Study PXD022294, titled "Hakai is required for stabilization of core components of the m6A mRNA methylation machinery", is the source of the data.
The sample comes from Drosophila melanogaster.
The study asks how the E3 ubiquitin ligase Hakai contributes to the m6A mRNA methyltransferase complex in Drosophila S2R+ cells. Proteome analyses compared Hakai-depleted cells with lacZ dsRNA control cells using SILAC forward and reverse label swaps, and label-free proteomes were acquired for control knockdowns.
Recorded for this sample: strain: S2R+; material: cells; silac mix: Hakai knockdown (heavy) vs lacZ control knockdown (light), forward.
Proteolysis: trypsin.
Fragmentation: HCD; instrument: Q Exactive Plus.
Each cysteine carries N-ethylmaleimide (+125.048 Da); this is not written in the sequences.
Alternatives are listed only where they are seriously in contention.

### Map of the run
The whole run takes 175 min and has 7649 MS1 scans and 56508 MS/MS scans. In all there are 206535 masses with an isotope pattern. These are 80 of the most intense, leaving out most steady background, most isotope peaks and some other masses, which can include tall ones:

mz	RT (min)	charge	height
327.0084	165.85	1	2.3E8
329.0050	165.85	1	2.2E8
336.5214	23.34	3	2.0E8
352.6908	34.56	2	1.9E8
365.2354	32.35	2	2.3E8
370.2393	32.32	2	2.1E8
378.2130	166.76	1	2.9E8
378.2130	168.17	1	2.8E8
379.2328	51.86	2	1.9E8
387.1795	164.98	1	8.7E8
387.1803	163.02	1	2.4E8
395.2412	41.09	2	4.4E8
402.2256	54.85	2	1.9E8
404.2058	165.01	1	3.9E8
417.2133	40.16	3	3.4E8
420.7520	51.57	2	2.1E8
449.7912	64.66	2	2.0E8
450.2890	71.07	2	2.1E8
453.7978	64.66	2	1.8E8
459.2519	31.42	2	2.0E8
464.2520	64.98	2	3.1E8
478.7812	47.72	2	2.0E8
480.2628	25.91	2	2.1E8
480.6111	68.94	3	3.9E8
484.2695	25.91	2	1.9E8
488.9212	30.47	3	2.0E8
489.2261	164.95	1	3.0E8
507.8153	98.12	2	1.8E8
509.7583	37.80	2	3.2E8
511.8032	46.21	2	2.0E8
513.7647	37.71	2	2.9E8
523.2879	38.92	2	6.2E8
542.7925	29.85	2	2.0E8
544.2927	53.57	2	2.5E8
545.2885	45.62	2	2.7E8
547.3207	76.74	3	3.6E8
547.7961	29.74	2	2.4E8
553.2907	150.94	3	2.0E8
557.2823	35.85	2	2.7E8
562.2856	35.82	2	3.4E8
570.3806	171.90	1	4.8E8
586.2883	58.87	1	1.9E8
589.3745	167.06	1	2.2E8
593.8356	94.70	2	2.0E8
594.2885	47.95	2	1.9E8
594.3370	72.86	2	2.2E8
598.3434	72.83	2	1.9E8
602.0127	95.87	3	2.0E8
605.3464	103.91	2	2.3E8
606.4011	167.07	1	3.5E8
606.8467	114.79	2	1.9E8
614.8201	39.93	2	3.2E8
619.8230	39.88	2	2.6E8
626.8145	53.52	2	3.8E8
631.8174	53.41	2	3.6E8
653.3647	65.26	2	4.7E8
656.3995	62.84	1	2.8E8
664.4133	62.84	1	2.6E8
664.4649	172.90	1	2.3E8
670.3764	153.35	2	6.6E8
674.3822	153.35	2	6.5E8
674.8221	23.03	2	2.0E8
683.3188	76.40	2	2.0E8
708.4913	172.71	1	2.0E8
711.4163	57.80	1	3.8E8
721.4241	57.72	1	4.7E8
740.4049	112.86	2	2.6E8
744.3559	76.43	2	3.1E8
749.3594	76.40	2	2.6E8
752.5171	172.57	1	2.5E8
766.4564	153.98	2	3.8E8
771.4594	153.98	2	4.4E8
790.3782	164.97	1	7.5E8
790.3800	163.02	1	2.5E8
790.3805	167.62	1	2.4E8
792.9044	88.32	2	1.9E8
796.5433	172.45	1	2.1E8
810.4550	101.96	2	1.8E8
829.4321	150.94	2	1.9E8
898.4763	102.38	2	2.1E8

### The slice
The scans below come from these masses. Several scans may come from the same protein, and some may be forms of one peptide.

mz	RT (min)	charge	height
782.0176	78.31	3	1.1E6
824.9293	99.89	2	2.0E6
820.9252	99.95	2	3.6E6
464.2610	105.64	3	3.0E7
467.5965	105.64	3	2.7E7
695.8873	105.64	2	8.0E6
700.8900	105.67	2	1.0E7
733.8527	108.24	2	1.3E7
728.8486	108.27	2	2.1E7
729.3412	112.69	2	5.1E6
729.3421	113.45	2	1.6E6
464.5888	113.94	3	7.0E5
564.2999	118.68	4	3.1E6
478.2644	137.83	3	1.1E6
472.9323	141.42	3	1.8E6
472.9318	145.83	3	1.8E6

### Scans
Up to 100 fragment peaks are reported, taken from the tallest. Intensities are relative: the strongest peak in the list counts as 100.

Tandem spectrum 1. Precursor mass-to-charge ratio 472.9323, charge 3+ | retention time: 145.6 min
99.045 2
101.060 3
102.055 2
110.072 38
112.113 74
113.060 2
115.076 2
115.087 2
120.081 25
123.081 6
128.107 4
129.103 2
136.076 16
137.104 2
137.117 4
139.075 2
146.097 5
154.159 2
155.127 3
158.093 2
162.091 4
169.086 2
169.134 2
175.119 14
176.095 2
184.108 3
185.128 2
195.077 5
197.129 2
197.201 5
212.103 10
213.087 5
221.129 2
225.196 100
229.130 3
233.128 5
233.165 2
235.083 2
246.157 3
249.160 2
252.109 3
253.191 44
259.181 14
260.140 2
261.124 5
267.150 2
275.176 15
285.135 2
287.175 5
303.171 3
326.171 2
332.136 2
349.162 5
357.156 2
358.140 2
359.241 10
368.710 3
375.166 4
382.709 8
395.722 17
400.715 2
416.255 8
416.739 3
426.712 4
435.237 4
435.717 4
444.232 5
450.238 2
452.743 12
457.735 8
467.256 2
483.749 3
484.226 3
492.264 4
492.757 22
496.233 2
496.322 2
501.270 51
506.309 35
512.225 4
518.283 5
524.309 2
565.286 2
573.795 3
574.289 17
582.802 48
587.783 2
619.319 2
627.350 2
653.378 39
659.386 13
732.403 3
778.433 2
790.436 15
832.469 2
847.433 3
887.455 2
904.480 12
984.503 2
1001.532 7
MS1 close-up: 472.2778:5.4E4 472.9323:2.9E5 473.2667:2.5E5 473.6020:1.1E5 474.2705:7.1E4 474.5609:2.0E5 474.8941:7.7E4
Matched peaks: 175.119: y1 +R; 246.157: y2 +A; 359.241: y3 +L; 506.309: y4 +F; 653.378: y5 +F; 790.436: y6 +H; 395.722: y6^2; 904.480: y7 +N; 452.743: y7^2; 1001.532: y8 +P; 501.270: y8^2; 582.802: y9^2 +Y; 253.191: b2 +(+26.02)-LL; 416.255: b3 +Y; 627.350: b5 +PN; 382.709: b6^2 +H; 158.093: y1-NH3; 229.130: y2-NH3; 887.455: y7-NH3; 444.232: y7-NH3^2; 984.503: y8-NH3; 492.757: y8-NH3^2; 574.289: y9-NH3^2; 112.113: a1; 225.196: a2; 467.256: p-NH3^3; 184.108: int PN-CO; 185.128: int LA; 212.103: int PN; 233.128: int YP-CO; 252.109: int NH; 261.124: int YP; 285.135: int HF; 349.162: int PNH; 375.166: int YPN; 496.233: int PNHF; 512.225: int YPNH; 110.072: imm(H); 120.081: imm(F); 136.076: imm(Y)
Ranking:
#1 (+26.02)-LLYPNHFFLAR	medium, 80%

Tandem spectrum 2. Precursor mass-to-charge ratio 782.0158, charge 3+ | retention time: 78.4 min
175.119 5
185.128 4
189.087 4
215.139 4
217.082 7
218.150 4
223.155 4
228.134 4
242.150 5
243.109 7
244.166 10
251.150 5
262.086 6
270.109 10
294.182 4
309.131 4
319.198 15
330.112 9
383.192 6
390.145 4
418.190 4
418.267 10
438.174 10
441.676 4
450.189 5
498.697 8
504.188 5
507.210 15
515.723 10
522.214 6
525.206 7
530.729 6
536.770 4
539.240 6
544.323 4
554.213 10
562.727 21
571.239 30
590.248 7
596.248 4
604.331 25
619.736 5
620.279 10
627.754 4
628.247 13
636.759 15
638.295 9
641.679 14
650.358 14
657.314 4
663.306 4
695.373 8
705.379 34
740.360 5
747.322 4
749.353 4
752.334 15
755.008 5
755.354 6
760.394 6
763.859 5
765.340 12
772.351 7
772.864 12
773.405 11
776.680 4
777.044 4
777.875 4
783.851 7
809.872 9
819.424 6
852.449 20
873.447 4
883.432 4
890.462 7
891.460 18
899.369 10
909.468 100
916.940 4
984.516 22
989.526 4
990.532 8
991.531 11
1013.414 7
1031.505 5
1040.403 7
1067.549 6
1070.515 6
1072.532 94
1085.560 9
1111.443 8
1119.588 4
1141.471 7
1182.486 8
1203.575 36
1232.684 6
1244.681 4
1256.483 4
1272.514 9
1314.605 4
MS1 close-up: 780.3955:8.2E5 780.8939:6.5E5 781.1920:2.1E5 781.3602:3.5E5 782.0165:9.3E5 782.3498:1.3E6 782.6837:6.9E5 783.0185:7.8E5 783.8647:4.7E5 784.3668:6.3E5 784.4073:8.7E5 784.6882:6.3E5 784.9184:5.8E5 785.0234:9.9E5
Matched peaks: 218.150: y2 +AK; 319.198: y3 +T; 418.267: y4 +V; 604.331: y6 +GE; 705.379: y7 +T; 852.449: y8 +F; 909.468: y9 +G; 1072.532: y10 +Y; 536.770: y10^2; 1203.575: y11 +M; 309.131: b3 +GNH; 438.174: b4 +E; 525.206: b5 +S; 638.295: b6 +I; 752.334: b7 +N; 899.369: b8 +M(+15.99); 450.189: b8^2; 1013.414: b9 +N; 507.210: b9^2; 1141.471: b10 +Q; 571.239: b10^2; 1272.514: b11 +M; 636.759: b11^2; 891.460: y9-H2O; 1314.605: y12-NH3; 657.314: y12-H2O^2; 620.279: b6-H2O; 441.676: b8-NH3^2; 498.697: b9-NH3^2; 562.727: b10-NH3^2; 627.754: b11-H2O^2; 628.247: b11-NH3^2; 189.087: int ES-CO; 217.082: int ES; 228.134: int IN; 243.109: int NQ; 262.086: int NM(+15.99); 390.145: int M(+15.99)NQ; 504.188: int NM(+15.99)NQ
Ranking:
#1 GNHESINM(+15.99)NQMYGFTGEVTAK	high, 99%

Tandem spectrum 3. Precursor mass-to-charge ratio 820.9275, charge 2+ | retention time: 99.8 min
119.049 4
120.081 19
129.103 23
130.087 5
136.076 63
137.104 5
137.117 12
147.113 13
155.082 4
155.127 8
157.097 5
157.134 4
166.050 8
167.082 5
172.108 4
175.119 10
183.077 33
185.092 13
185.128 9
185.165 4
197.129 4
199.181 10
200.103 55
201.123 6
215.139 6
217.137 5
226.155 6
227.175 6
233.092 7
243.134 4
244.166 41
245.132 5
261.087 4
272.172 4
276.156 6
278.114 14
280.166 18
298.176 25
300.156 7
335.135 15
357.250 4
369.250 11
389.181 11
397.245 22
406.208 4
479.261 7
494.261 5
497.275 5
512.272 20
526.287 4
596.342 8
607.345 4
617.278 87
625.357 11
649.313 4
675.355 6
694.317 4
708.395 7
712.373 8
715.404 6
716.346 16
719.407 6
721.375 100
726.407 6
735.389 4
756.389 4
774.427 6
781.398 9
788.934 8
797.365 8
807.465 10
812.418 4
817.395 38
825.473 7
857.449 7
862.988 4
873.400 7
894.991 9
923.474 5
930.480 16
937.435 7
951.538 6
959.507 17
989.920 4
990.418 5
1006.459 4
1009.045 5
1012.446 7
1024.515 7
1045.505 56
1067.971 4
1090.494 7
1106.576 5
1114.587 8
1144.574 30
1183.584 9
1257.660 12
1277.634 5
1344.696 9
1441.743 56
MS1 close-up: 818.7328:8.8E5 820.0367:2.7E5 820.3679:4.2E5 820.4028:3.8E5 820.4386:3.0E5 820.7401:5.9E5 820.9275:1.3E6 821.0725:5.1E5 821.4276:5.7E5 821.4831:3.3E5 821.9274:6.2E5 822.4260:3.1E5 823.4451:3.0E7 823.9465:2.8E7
Matched peaks: 147.113: y1 +K; 276.156: y2 +E; 617.278: y5 +PDE; 716.346: y6 +V; 817.395: y7 +T; 930.480: y8 +I; 1045.505: y9 +D; 1144.574: y10 +V; 1257.660: y11 +L; 1344.696: y12 +S; 1441.743: y13 +P; 721.375: y13^2; 200.103: b2 +AQ; 497.275: b5 +PSL; 596.342: b6 +V; 129.103: y1-H2O; 130.087: y1-NH3; 712.373: y13-H2O^2; 183.077: b2-NH3; 479.261: b5-H2O; 172.108: a2; 812.418: p-NH3^2; 157.097: int PS-CO; 167.082: int PS-H2O; 185.092: int PS; 197.129: int VP; 201.123: int SL; 215.139: int IT; 280.166: int PSL-H2O; 298.176: int PSL; 397.245: int PSLV; 512.272: int PSLVD; 625.357: int PSLVDI
Ranking:
#1 AQPSLVDITVPDEEK	high, 99%

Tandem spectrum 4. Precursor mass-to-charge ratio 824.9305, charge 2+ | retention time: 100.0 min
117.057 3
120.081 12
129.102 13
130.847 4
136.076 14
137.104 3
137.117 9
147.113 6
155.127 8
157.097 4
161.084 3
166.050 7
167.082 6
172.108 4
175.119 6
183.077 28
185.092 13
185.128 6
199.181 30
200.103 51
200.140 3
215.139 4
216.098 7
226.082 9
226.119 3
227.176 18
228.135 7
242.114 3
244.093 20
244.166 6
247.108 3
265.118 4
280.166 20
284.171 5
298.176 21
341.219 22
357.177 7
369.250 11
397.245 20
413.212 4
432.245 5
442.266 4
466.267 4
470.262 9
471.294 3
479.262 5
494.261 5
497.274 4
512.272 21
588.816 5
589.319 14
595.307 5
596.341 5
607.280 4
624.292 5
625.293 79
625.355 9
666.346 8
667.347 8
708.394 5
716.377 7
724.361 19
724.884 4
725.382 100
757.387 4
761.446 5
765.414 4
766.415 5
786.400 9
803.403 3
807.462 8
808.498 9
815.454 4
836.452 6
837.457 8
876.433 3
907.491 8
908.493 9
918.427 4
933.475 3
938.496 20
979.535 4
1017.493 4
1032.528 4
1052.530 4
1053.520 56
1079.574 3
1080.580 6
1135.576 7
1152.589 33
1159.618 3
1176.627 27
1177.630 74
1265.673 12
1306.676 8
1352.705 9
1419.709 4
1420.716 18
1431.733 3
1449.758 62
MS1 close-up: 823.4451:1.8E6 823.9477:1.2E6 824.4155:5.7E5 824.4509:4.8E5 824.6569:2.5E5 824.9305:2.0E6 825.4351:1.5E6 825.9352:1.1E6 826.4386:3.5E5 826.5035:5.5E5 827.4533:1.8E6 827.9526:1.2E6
Relative to scan 3, the neutral mass is about 8.01 Da heavier. Shared peaks include that scan's b2, b5 and b6. Shifted by that mass: that scan's y5 to 625.293, y6 to 724.361, y8 to 938.496, y9 to 1053.520, y10 to 1152.589.
Matched peaks: 155.127: y1 +K(+8.01); 284.171: y2 +E; 413.212: y3 +E; 625.293: y5 +PD; 724.361: y6 +V; 938.496: y8 +IT; 1053.520: y9 +D; 1152.589: y10 +V; 1265.673: y11 +L; 1352.705: y12 +S; 1449.758: y13 +P; 725.382: y13^2; 200.103: b2 +AQ; 497.274: b5 +PSL; 596.341: b6 +V; 137.117: y1-H2O; 607.280: y5-H2O; 716.377: y13-H2O^2; 183.077: b2-NH3; 479.262: b5-H2O; 907.491: b9-H2O; 172.108: a2; 157.097: int PS-CO; 167.082: int PS-H2O; 185.092: int PS; 215.139: int IT; 226.119: int QP; 280.166: int PSL-H2O; 298.176: int PSL; 397.245: int PSLV; 512.272: int PSLVD; 625.355: int PSLVDI
Ranking:
#1 AQPSLVDITVPDEEK(+8.01)	high, 99%

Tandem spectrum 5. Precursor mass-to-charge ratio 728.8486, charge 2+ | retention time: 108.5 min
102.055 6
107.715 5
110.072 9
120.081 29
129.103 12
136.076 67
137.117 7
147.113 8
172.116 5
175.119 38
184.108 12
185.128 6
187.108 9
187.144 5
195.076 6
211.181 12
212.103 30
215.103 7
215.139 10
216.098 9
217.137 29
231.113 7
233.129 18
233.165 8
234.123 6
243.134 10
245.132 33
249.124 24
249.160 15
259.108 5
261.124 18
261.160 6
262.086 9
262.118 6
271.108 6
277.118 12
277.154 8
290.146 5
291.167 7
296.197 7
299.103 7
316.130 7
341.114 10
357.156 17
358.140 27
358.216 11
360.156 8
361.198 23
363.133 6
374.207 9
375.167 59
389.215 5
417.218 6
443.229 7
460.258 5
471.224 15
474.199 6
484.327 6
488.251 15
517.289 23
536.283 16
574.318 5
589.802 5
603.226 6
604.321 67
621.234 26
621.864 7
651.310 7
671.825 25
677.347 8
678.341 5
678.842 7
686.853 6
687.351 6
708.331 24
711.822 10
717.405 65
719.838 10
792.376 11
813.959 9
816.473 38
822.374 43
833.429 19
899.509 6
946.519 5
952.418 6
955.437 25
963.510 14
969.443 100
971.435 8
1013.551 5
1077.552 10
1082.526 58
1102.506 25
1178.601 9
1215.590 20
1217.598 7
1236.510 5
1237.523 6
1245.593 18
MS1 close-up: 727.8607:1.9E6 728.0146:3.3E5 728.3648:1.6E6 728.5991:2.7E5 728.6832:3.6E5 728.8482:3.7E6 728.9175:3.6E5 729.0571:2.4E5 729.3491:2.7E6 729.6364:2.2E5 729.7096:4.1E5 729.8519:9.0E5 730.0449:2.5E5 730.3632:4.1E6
Matched peaks: 175.119: y1 +R; 290.146: y2 +D; 389.215: y3 +V; 536.283: y4 +F; 651.310: y5 +D; 708.331: y6 +G; 822.374: y7 +N; 969.443: y8 +F; 1082.526: y9 +L; 1245.593: y10 +Y; 671.825: y11^2 +P; 212.103: b2 +NP; 375.167: b3 +Y; 488.251: b4 +L; 952.418: y8-NH3; 195.076: b2-NH3; 357.156: b3-H2O; 358.140: b3-NH3; 471.224: b4-NH3; 184.108: a2; 460.258: a4; 719.838: p-H2O^2; 187.108: int VD-CO; 215.103: int VD; 233.129: int PY-CO; 233.165: int LF-CO; 234.123: int FN-CO; 249.160: int YL-CO; 261.124: int PY; 261.160: int LF; 262.118: int FN; 277.154: int YL; 374.207: int PYL; 120.081: imm(F); 136.076: imm(Y)
Ranking:
#1 NPYLFNGDFVDR	high, 99%
Further peaks fit a co-eluting peptide: EFTNM(+15.99)VISGVWR, 2+, precursor 727.86. Ions: 277.118: b2; 361.198: y2; 517.289: y4; 604.321: y5; 717.405: y6; 816.473: y7; 963.510: y8; 1077.552: y9; 1178.601: y10

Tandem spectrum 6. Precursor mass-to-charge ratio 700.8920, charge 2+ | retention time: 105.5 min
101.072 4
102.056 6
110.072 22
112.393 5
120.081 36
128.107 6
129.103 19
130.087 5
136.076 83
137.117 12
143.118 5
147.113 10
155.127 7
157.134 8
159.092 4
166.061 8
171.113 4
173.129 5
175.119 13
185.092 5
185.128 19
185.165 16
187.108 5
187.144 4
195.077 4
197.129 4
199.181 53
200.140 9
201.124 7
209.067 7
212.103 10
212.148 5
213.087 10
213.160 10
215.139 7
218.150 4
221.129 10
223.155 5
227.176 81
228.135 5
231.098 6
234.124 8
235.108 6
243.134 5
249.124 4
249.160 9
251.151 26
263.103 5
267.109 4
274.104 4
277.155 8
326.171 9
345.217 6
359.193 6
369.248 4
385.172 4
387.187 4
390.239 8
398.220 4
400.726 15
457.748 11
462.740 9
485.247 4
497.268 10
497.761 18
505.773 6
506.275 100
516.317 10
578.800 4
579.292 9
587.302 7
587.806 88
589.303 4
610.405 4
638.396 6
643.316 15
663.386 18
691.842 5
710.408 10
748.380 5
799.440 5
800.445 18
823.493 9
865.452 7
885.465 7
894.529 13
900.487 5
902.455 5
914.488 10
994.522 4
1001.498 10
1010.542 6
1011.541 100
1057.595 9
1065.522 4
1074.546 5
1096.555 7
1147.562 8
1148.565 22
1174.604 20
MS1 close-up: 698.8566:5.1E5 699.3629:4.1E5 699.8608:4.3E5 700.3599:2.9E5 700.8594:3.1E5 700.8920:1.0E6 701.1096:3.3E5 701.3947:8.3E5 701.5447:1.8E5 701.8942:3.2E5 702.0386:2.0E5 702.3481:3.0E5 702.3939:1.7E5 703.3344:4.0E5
Matched peaks: 185.128: y1 +R(+10.01); 369.248: y3 +LA; 516.317: y4 +F; 663.386: y5 +F; 800.445: y6 +H; 400.726: y6^2; 914.488: y7 +N; 457.748: y7^2; 1011.541: y8 +P; 506.275: y8^2; 1174.604: y9 +Y; 587.806: y9^2; 227.176: b2 +LL; 390.239: b3 +Y; 885.465: b7; 994.522: y8-NH3; 497.761: y8-NH3^2; 579.292: y9-NH3^2; 199.181: a2; 212.103: int PN; 249.160: int LY-CO; 277.155: int LY; 110.072: imm(H); 120.081: imm(F); 136.076: imm(Y)
Ranking:
#1 LLYPNHFFLAR(+10.01)	high, 99%

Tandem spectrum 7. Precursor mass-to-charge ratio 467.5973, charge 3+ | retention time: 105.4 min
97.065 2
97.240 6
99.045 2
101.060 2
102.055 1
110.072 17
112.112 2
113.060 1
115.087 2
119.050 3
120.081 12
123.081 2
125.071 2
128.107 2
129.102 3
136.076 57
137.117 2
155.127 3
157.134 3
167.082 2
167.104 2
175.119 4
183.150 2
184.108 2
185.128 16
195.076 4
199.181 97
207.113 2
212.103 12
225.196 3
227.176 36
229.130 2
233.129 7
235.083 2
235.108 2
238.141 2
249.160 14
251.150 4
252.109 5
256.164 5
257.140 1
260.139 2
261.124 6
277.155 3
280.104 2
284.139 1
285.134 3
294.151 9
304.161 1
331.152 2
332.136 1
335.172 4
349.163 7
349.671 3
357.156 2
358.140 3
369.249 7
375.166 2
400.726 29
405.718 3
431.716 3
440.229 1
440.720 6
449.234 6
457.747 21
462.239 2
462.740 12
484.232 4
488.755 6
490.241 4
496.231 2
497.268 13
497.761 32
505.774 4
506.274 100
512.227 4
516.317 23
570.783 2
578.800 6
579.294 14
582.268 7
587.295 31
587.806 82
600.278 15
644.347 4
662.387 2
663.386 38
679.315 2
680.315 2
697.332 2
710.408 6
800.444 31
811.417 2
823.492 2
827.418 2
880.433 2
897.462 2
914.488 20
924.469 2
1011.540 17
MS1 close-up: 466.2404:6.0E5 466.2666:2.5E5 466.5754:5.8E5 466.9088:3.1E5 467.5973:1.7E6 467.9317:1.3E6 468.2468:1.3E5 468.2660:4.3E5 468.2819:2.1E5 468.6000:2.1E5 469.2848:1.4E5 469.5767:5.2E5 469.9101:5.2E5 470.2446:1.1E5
Same neutral mass as scan 6, in a different charge state and at about the same time. The peaks in common include scan 6's y5, y6, y6^2, y7, y7^2, y8, y8^2 and y9^2.
Matched peaks: 185.128: y1 +R(+10.01); 256.164: y2 +A; 369.249: y3 +L; 516.317: y4 +F; 663.386: y5 +F; 800.444: y6 +H; 400.726: y6^2; 914.488: y7 +N; 457.747: y7^2; 1011.540: y8 +P; 506.274: y8^2; 587.806: y9^2 +Y; 644.347: y10^2 +L; 227.176: b2 +LL; 897.462: y7-NH3; 449.234: y7-NH3^2; 497.761: y8-NH3^2; 579.294: y9-NH3^2; 199.181: a2; 184.108: int PN-CO; 212.103: int PN; 233.129: int YP-CO; 249.160: int LY-CO; 252.109: int NH; 257.140: int HF-CO; 261.124: int YP; 277.155: int LY; 285.134: int HF; 349.163: int PNH; 375.166: int YPN; 496.231: int PNHF; 512.227: int YPNH; 110.072: imm(H); 120.081: imm(F); 136.076: imm(Y)
Ranking:
#1 LLYPNHFFLAR(+10.01)	high, 99%

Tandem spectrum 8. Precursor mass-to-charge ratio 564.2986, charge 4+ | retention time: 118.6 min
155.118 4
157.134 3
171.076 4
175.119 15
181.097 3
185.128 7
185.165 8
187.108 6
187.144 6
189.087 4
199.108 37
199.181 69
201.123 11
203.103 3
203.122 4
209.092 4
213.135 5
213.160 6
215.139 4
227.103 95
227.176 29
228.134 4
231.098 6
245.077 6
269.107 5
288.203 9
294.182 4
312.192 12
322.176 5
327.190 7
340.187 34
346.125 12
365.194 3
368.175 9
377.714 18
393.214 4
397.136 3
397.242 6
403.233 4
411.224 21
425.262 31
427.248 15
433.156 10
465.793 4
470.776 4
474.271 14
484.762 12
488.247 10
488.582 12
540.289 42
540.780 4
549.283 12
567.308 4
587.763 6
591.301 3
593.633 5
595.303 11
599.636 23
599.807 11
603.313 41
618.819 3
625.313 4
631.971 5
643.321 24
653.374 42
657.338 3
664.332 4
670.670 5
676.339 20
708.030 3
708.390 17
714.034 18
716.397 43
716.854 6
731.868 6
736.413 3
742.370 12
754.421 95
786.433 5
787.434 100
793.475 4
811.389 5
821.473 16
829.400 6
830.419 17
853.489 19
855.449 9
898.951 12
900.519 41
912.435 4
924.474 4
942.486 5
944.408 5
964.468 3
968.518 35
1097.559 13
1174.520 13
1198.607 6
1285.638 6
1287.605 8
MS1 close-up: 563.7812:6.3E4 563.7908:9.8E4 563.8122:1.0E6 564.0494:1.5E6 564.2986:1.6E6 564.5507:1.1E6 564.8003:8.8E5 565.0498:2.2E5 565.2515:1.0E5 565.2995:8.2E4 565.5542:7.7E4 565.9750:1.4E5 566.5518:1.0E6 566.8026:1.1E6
Matched peaks: 175.119: y1 +R; 288.203: y2 +I; 425.262: y3 +H; 213.135: y3^2; 540.289: y4 +D; 653.374: y5 +L; 327.190: y5^2; 754.421: y6 +T; 377.714: y6^2; 853.489: y7 +V; 427.248: y7^2; 968.518: y8 +D; 484.762: y8^2; 1097.559: y9 +E; 549.283: y9^2; 1198.607: y10 +T; 599.807: y10^2; 643.321: y11^2 +S; 716.854: y12^2 +F; 830.419: y15^2 +GGL; 898.951: y16^2 +H; 599.636: y16^3; 964.468: y17^2 +M; 676.339: y18^3 +V; 714.034: y19^3 +L; 227.176: b2 +IL; 708.390: b7; 821.473: b8 +L; 736.413: y6-H2O; 199.181: a2; 793.475: a8; 171.076: int ST-H2O; 185.165: int LV-CO; 187.144: int TL-CO; 189.087: int ST; 201.123: int VT; 203.103: int TE-CO; 213.160: int LV; 215.139: int TL; 228.134: int GGL; 231.098: int TE; 245.077: int ED; 269.107: int MH; 346.125: int TED; 365.194: int HGGL; 368.175: int VMH; 433.156: int STED
Ranking:
#1 ILVMHGGLFSTEDVTLDHIR selected as M+1	high, 99%

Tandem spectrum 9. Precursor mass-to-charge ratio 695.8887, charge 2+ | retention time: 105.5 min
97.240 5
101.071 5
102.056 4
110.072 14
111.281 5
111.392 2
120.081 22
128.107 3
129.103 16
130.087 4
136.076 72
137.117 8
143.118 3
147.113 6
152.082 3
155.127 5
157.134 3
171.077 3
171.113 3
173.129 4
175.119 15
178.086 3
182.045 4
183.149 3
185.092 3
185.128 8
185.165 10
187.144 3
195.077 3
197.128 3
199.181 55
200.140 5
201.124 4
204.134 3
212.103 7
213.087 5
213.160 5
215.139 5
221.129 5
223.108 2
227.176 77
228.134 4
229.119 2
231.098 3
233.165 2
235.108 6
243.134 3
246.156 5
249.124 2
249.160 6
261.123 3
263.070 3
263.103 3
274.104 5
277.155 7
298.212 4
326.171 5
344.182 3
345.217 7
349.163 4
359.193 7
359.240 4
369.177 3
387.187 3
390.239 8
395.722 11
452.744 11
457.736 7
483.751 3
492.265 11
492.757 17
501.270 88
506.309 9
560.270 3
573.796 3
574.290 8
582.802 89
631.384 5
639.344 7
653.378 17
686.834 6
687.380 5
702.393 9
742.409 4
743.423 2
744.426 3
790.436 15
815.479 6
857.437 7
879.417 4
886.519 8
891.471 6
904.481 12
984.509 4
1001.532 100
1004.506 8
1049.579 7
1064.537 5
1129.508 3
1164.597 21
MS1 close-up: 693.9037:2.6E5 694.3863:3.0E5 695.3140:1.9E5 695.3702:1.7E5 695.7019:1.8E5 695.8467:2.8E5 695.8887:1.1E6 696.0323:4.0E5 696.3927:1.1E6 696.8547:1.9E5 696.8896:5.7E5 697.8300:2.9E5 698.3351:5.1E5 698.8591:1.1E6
Compared with scan 6, the neutral mass is about 10.01 Da lighter. The peaks in common include that scan's b2 and b3. Shifted by that mass: that scan's y1 to 175.119, y3 to 359.240, y4 to 506.309, y5 to 653.378, y6 to 790.436.
Matched peaks: 175.119: y1 +R; 246.156: y2 +A; 359.240: y3 +L; 506.309: y4 +F; 653.378: y5 +F; 790.436: y6 +H; 395.722: y6^2; 904.481: y7 +N; 452.744: y7^2; 1001.532: y8 +P; 501.270: y8^2; 1164.597: y9 +Y; 582.802: y9^2; 639.344: y10^2 +L; 227.176: b2 +LL; 390.239: b3 +Y; 984.509: y8-NH3; 492.757: y8-NH3^2; 574.290: y9-NH3^2; 199.181: a2; 157.134: int LA-CO; 185.128: int LA; 212.103: int PN; 249.160: int LY-CO; 261.123: int YP; 277.155: int LY; 349.163: int PNH; 110.072: imm(H); 120.081: imm(F); 136.076: imm(Y)
Ranking:
#1 LLYPNHFFLAR	high, 99%
Further peaks fit a co-eluting peptide: ETLYAISFLHAK, 2+, precursor 696.88. Ions: 147.113: y1; 231.098: b2; 344.182: b3; 702.393: y6; 815.479: y7; 886.519: y8; 1049.579: y9

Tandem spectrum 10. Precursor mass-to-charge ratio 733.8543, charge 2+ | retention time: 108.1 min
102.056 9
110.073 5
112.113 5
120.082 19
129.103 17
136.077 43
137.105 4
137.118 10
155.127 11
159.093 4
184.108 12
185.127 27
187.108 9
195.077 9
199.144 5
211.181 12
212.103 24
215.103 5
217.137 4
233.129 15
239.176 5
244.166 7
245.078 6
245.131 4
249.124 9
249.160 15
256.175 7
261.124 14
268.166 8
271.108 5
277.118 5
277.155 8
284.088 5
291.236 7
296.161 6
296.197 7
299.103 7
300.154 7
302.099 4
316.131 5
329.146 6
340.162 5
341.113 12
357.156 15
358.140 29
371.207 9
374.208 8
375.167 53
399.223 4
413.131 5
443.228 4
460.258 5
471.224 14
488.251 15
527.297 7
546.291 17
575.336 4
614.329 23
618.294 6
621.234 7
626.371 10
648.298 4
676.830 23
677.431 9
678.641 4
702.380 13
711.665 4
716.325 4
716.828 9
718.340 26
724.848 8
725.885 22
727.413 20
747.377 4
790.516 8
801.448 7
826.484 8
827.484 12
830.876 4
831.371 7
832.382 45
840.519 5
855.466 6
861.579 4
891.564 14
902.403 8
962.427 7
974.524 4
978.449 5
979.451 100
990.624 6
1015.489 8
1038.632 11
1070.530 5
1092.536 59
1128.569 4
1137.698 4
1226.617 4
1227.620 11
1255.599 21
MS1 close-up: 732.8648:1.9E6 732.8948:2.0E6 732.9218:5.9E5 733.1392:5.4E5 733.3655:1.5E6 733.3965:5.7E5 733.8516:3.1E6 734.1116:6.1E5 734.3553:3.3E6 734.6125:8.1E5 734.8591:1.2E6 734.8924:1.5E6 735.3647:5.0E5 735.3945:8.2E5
Compared with scan 5, this peptide measures about 10.01 Da heavier. The peaks in common include that scan's b2, b3 and b4. Shifted by that mass: scan 5's y1 to 185.127, y2 to 300.154, y3 to 399.223, y4 to 546.291, y6 to 718.340.
Matched peaks: 185.127: y1 +R(+10.01); 300.154: y2 +D; 399.223: y3 +V; 546.291: y4 +F; 718.340: y6 +GD; 832.382: y7 +N; 979.451: y8 +F; 1092.536: y9 +L; 1255.599: y10 +Y; 676.830: y11^2 +P; 212.103: b2 +NP; 375.167: b3 +Y; 488.251: b4 +L; 962.427: y8-NH3; 195.077: b2-NH3; 357.156: b3-H2O; 358.140: b3-NH3; 471.224: b4-NH3; 618.294: b5-NH3; 184.108: a2; 460.258: a4; 724.848: p-H2O^2; 187.108: int VD-CO; 215.103: int VD; 233.129: int PY-CO; 249.160: int YL-CO; 261.124: int PY; 277.155: int YL; 374.208: int PYL; 120.082: imm(F); 136.077: imm(Y)
Ranking:
#1 NPYLFNGDFVDR(+10.01)	high, 99%

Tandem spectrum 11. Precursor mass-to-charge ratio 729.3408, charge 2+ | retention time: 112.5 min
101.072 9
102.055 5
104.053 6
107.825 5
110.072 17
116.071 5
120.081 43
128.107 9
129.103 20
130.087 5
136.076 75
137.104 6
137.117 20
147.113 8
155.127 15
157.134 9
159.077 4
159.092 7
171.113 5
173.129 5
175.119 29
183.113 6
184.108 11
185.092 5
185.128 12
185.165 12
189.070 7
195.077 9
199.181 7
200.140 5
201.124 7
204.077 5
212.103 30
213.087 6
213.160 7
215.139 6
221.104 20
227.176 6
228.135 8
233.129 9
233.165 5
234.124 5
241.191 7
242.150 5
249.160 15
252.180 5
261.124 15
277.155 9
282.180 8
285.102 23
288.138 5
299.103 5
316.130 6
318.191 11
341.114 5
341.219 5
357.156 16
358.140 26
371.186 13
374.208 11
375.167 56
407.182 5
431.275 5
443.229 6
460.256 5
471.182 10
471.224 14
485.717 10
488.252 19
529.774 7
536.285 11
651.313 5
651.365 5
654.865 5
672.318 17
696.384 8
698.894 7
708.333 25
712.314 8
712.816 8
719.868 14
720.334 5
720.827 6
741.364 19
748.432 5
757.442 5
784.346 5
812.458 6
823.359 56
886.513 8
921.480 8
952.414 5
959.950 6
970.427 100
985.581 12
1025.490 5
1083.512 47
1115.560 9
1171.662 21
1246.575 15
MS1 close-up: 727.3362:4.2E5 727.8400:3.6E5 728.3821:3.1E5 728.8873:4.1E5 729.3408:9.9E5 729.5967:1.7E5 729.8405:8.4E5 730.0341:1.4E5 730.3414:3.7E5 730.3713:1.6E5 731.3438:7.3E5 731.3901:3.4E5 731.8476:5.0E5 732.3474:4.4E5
Relative to scan 5, this peptide measures about 0.98 Da heavier. Recurring here: that scan's b2, b3, b4, y1, y4, y5 and y6. Shifted by that mass, divided by the ion's charge: scan 5's y7 to 823.359, y8 to 970.427, y9 to 1083.512, y10 to 1246.575, y11^2 to 672.318.
Matched peaks: 175.119: y1 +R; 536.285: y4 +FVD; 651.313: y5 +D; 708.333: y6 +G; 823.359: y7 +N(+0.98); 970.427: y8 +F; 485.717: y8^2; 1083.512: y9 +L; 1246.575: y10 +Y; 672.318: y11^2 +P; 212.103: b2 +NP; 375.167: b3 +Y; 488.252: b4 +L; 952.414: y8-H2O; 195.077: b2-NH3; 357.156: b3-H2O; 358.140: b3-NH3; 471.224: b4-NH3; 184.108: a2; 460.256: a4; 720.334: p-H2O^2; 720.827: p-NH3^2; 233.129: int PY-CO; 249.160: int YL-CO; 261.124: int PY; 277.155: int YL; 374.208: int PYL; 120.081: imm(F); 136.076: imm(Y)
Ranking:
#1 NPYLFN(+0.98)GDFVDR	high, 99%

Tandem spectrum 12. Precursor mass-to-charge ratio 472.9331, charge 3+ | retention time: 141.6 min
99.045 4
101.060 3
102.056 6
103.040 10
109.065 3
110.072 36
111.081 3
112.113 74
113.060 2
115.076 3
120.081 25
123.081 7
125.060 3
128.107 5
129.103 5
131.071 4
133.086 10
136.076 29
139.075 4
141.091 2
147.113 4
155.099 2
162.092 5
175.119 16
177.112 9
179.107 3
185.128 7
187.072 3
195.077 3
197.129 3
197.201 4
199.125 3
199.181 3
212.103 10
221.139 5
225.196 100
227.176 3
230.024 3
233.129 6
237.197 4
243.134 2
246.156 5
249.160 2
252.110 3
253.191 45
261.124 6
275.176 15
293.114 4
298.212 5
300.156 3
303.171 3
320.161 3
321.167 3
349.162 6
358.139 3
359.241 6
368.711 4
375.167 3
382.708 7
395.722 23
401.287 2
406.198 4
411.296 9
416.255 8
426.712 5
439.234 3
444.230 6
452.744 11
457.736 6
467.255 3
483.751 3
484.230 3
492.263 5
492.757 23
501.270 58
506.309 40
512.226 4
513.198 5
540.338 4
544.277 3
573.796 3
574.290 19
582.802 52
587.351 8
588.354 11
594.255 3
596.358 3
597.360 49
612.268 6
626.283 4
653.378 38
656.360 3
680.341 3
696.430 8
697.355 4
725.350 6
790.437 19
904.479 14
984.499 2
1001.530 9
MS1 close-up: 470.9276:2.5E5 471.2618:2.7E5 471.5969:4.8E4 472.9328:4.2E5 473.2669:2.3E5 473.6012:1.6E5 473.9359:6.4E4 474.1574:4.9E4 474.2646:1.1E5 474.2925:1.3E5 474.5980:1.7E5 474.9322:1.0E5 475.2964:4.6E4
Compared with scan 9, the neutral mass is about 26.01 Da heavier. The peaks in common include that scan's y5, y6, y6^2, y7, y7^2, y8, y8^2 and y9^2. Shifted by that mass: that scan's b2 to 253.191, b3 to 416.255.
Matched peaks: 175.119: y1 +R; 246.156: y2 +A; 359.241: y3 +L; 506.309: y4 +F; 653.378: y5 +F; 790.437: y6 +H; 395.722: y6^2; 904.479: y7 +N; 452.744: y7^2; 1001.530: y8 +P; 501.270: y8^2; 582.802: y9^2 +Y; 253.191: b2 +(+26.02)-LL; 416.255: b3 +Y; 382.708: b6^2 +PNH; 444.230: y7-NH3^2; 984.499: y8-NH3; 492.757: y8-NH3^2; 574.290: y9-NH3^2; 112.113: a1; 225.196: a2; 467.255: p-NH3^3; 185.128: int LA; 212.103: int PN; 233.129: int YP-CO; 252.110: int NH; 261.124: int YP; 349.162: int PNH; 375.167: int YPN; 512.226: int YPNH; 110.072: imm(H); 120.081: imm(F); 136.076: imm(Y)
Ranking:
#1 (+26.02)-LLYPNHFFLAR	medium, 80%

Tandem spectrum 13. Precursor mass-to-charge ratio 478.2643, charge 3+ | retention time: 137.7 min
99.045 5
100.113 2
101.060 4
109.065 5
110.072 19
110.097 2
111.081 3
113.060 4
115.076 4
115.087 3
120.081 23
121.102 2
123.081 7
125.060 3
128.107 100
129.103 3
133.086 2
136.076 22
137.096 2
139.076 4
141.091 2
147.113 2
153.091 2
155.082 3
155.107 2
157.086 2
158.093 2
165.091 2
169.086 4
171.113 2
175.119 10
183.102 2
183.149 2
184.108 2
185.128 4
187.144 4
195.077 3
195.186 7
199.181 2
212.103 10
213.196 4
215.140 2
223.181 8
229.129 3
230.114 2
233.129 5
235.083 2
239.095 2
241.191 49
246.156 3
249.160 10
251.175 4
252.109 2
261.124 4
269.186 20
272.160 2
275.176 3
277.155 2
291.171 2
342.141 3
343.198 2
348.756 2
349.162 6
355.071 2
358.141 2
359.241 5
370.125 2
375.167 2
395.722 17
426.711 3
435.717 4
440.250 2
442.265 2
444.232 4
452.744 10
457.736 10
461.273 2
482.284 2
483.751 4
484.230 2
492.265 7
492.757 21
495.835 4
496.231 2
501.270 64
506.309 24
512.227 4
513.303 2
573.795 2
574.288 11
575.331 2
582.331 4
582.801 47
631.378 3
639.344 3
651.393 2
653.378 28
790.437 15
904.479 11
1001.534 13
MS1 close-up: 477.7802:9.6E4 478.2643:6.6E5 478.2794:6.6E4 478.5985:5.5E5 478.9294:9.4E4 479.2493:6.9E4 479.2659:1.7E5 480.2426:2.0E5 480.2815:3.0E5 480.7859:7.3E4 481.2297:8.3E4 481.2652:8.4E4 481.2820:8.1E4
Relative to scan 9, the neutral mass is about 42.01 Da heavier. Recurring here: that scan's y6, y6^2, y7, y7^2, y8, y8^2, y9^2 and y10^2. Shifted by that mass: scan 9's b2 to 269.186.
Matched peaks: 175.119: y1 +R; 246.156: y2 +A; 359.241: y3 +L; 506.309: y4 +F; 653.378: y5 +F; 790.437: y6 +H; 395.722: y6^2; 904.479: y7 +N; 452.744: y7^2; 1001.534: y8 +P; 501.270: y8^2; 582.801: y9^2 +Y; 639.344: y10^2 +L; 269.186: b2 +(+42.01)-LL; 158.093: y1-NH3; 229.129: y2-NH3; 444.232: y7-NH3^2; 492.757: y8-NH3^2; 574.288: y9-NH3^2; 251.175: b2-H2O; 128.107: a1; 241.191: a2; 184.108: int PN-CO; 185.128: int LA; 212.103: int PN; 233.129: int YP-CO; 249.160: int LY-CO; 252.109: int NH; 261.124: int YP; 277.155: int LY; 349.162: int PNH; 375.167: int YPN; 496.231: int PNHF; 512.227: int YPNH; 110.072: imm(H); 120.081: imm(F); 136.076: imm(Y)
Ranking:
#1 (+42.01)-LLYPNHFFLAR	medium, 75%

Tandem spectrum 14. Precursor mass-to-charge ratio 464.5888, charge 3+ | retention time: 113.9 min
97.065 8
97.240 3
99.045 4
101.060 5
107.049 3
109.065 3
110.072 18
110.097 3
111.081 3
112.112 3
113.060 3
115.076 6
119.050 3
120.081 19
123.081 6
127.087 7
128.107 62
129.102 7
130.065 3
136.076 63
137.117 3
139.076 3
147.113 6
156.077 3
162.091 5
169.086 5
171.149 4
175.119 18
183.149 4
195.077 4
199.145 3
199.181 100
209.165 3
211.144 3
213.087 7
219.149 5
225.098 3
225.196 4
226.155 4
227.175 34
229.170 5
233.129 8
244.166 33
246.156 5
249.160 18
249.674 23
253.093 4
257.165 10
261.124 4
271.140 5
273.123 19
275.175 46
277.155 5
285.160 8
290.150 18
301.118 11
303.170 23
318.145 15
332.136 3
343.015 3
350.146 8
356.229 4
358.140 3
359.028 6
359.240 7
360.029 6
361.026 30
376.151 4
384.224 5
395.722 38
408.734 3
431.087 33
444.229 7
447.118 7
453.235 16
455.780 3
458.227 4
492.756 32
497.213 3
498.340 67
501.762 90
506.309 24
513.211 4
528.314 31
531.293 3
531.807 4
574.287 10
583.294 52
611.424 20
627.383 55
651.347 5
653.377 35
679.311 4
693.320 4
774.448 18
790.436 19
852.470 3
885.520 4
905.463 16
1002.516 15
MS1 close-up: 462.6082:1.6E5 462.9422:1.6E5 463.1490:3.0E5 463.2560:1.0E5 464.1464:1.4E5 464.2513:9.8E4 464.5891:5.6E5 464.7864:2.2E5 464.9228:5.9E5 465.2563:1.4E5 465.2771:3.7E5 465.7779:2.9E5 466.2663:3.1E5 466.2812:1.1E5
Against scan 9, the neutral mass is about 0.98 Da heavier. Shared peaks include that scan's b2, y1, y2, y3, y4, y5, y6 and y6^2. Shifted by that mass, divided by the ion's charge: that scan's y7 to 905.463, y7^2 to 453.235, y8 to 1002.516, y8^2 to 501.762, y9^2 to 583.294.
Matched peaks: 175.119: y1 +R; 246.156: y2 +A; 359.240: y3 +L; 506.309: y4 +F; 653.377: y5 +F; 790.436: y6 +H; 395.722: y6^2; 905.463: y7 +N(+0.98); 453.235: y7^2; 1002.516: y8 +P; 501.762: y8^2; 583.294: y9^2 +Y; 227.175: b2 +LL; 209.165: b2-H2O; 199.181: a2; 213.087: int PN(+0.98); 225.098: int N(+0.98)H-CO; 233.129: int YP-CO; 249.160: int LY-CO; 253.093: int N(+0.98)H; 261.124: int YP; 277.155: int LY; 350.146: int PN(+0.98)H; 376.151: int YPN(+0.98); 497.213: int PN(+0.98)HF; 513.211: int YPN(+0.98)H; 110.072: imm(H); 120.081: imm(F); 136.076: imm(Y)
Ranking:
#1 LLYPN(+0.98)HFFLAR	high, 99%

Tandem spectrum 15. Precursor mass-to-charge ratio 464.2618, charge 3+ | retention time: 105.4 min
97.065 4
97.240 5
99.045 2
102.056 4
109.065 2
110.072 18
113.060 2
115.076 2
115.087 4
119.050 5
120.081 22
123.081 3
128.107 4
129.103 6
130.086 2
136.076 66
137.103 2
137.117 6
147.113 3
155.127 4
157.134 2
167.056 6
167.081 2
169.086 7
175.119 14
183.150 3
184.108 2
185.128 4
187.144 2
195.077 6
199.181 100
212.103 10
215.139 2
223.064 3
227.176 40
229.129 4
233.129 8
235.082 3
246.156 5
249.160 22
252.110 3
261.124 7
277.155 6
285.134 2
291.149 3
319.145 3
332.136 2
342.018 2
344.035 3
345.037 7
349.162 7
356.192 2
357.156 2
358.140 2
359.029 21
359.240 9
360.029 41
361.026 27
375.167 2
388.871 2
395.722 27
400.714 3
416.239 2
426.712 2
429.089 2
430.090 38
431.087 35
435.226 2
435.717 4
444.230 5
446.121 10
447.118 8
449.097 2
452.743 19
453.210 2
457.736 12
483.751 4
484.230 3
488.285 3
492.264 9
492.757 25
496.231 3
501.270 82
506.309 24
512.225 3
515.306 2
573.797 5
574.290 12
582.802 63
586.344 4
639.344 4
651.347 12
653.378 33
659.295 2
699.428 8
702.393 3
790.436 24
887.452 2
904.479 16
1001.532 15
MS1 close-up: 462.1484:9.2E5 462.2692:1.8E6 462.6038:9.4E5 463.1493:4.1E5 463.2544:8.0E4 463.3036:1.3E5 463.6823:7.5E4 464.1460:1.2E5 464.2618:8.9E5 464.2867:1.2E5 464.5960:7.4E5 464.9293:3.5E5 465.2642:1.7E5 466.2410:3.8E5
Same neutral mass as scan 9, at another charge and at about the same time. The peaks in common include that scan's y6, y6^2, y7, y7^2, y8, y8^2, y9^2 and y10^2.
Matched peaks: 175.119: y1 +R; 246.156: y2 +A; 359.240: y3 +L; 506.309: y4 +F; 653.378: y5 +F; 790.436: y6 +H; 395.722: y6^2; 904.479: y7 +N; 452.743: y7^2; 1001.532: y8 +P; 501.270: y8^2; 582.802: y9^2 +Y; 388.871: y9^3; 639.344: y10^2 +L; 227.176: b2 +LL; 229.129: y2-NH3; 887.452: y7-NH3; 444.230: y7-NH3^2; 492.757: y8-NH3^2; 574.290: y9-NH3^2; 199.181: a2; 157.134: int LA-CO; 184.108: int PN-CO; 185.128: int LA; 212.103: int PN; 233.129: int YP-CO; 249.160: int LY-CO; 252.110: int NH; 261.124: int YP; 277.155: int LY; 285.134: int HF; 349.162: int PNH; 375.167: int YPN; 496.231: int PNHF; 512.225: int YPNH; 110.072: imm(H); 120.081: imm(F); 136.076: imm(Y)
Ranking:
#1 LLYPNHFFLAR	high, 99%

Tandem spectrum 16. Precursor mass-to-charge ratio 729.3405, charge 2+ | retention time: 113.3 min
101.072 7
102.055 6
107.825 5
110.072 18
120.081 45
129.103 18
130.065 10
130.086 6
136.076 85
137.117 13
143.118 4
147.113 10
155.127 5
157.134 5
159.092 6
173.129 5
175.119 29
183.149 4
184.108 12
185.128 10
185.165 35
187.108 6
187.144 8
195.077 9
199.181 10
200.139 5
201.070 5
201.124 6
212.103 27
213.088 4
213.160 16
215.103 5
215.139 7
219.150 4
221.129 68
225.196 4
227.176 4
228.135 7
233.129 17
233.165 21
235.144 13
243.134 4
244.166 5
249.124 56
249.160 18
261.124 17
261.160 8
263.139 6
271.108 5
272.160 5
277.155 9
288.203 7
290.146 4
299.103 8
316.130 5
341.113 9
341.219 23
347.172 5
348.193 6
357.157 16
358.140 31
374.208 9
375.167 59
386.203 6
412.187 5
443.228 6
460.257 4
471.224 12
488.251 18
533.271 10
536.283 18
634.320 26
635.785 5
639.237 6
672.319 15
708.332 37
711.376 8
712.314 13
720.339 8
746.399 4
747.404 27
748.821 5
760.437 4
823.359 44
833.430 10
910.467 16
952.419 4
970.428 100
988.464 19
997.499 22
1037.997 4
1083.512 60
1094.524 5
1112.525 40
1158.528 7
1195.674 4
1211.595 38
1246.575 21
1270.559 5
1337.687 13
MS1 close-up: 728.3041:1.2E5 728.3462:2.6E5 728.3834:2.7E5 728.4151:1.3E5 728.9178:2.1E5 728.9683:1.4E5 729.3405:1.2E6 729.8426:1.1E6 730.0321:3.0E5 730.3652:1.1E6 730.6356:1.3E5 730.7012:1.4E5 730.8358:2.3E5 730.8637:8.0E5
Same precursor as scan 11. Shared peaks include scan 11's y1, y4, y6, y7, y8, y9, y10 and y11^2.
Matched peaks: 175.119: y1 +R; 290.146: y2 +D; 536.283: y4 +FV; 708.332: y6 +GD; 823.359: y7 +N(+0.98); 412.187: y7^2; 970.428: y8 +F; 1083.512: y9 +L; 1246.575: y10 +Y; 672.319: y11^2 +P; 212.103: b2 +NP; 375.167: b3 +Y; 488.251: b4 +L; 952.419: y8-H2O; 195.077: b2-NH3; 357.157: b3-H2O; 358.140: b3-NH3; 471.224: b4-NH3; 184.108: a2; 347.172: a3; 460.257: a4; 720.339: p-H2O^2; 187.108: int VD-CO; 215.103: int VD; 233.129: int PY-CO; 233.165: int LF-CO; 249.160: int YL-CO; 261.124: int PY; 261.160: int LF; 277.155: int YL; 374.208: int PYL; 120.081: imm(F); 136.076: imm(Y)
Ranking:
#1 NPYLFN(+0.98)GDFVDR	high, 99%

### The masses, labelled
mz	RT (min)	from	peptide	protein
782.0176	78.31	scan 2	GNHESINM(+15.99)NQMYGFTGEVTAK	PpD3
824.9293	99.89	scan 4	AQPSLVDITVPDEEK(+8.01)	PpD3
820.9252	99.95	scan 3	AQPSLVDITVPDEEK	PpD3
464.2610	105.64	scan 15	LLYPNHFFLAR	PpD3
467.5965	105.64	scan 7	LLYPNHFFLAR(+10.01)	PpD3
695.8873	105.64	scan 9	LLYPNHFFLAR	PpD3
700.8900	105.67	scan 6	LLYPNHFFLAR(+10.01)	PpD3
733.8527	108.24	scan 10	NPYLFNGDFVDR(+10.01)	PpD3
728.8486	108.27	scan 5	NPYLFNGDFVDR	PpD3
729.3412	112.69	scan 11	NPYLFN(+0.98)GDFVDR	PpD3
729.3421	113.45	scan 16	NPYLFN(+0.98)GDFVDR	PpD3
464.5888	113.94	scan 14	LLYPN(+0.98)HFFLAR	PpD3
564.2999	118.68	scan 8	ILVMHGGLFSTEDVTLDHIR selected as M+1	PpD3
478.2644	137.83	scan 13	(+42.01)-LLYPNHFFLAR (uncertain)	PpD3, if the peptide is right
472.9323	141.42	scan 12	(+26.02)-LLYPNHFFLAR (uncertain)	PpD3, if the peptide is right
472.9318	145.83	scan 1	(+26.02)-LLYPNHFFLAR (uncertain)	PpD3, if the peptide is right

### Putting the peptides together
- Scans 2, 3, 4, 5, 6, 7, 8, 9, 10, 11, 14, 15 and 16: 5 peptides of protein-serine/threonine phosphatase (PpD3, Q9VH81). These scans cover residues 244-258, 286-297, 313-344 and 370-389 of its 520 residues. Scans 1, 12 and 13 may belong here too.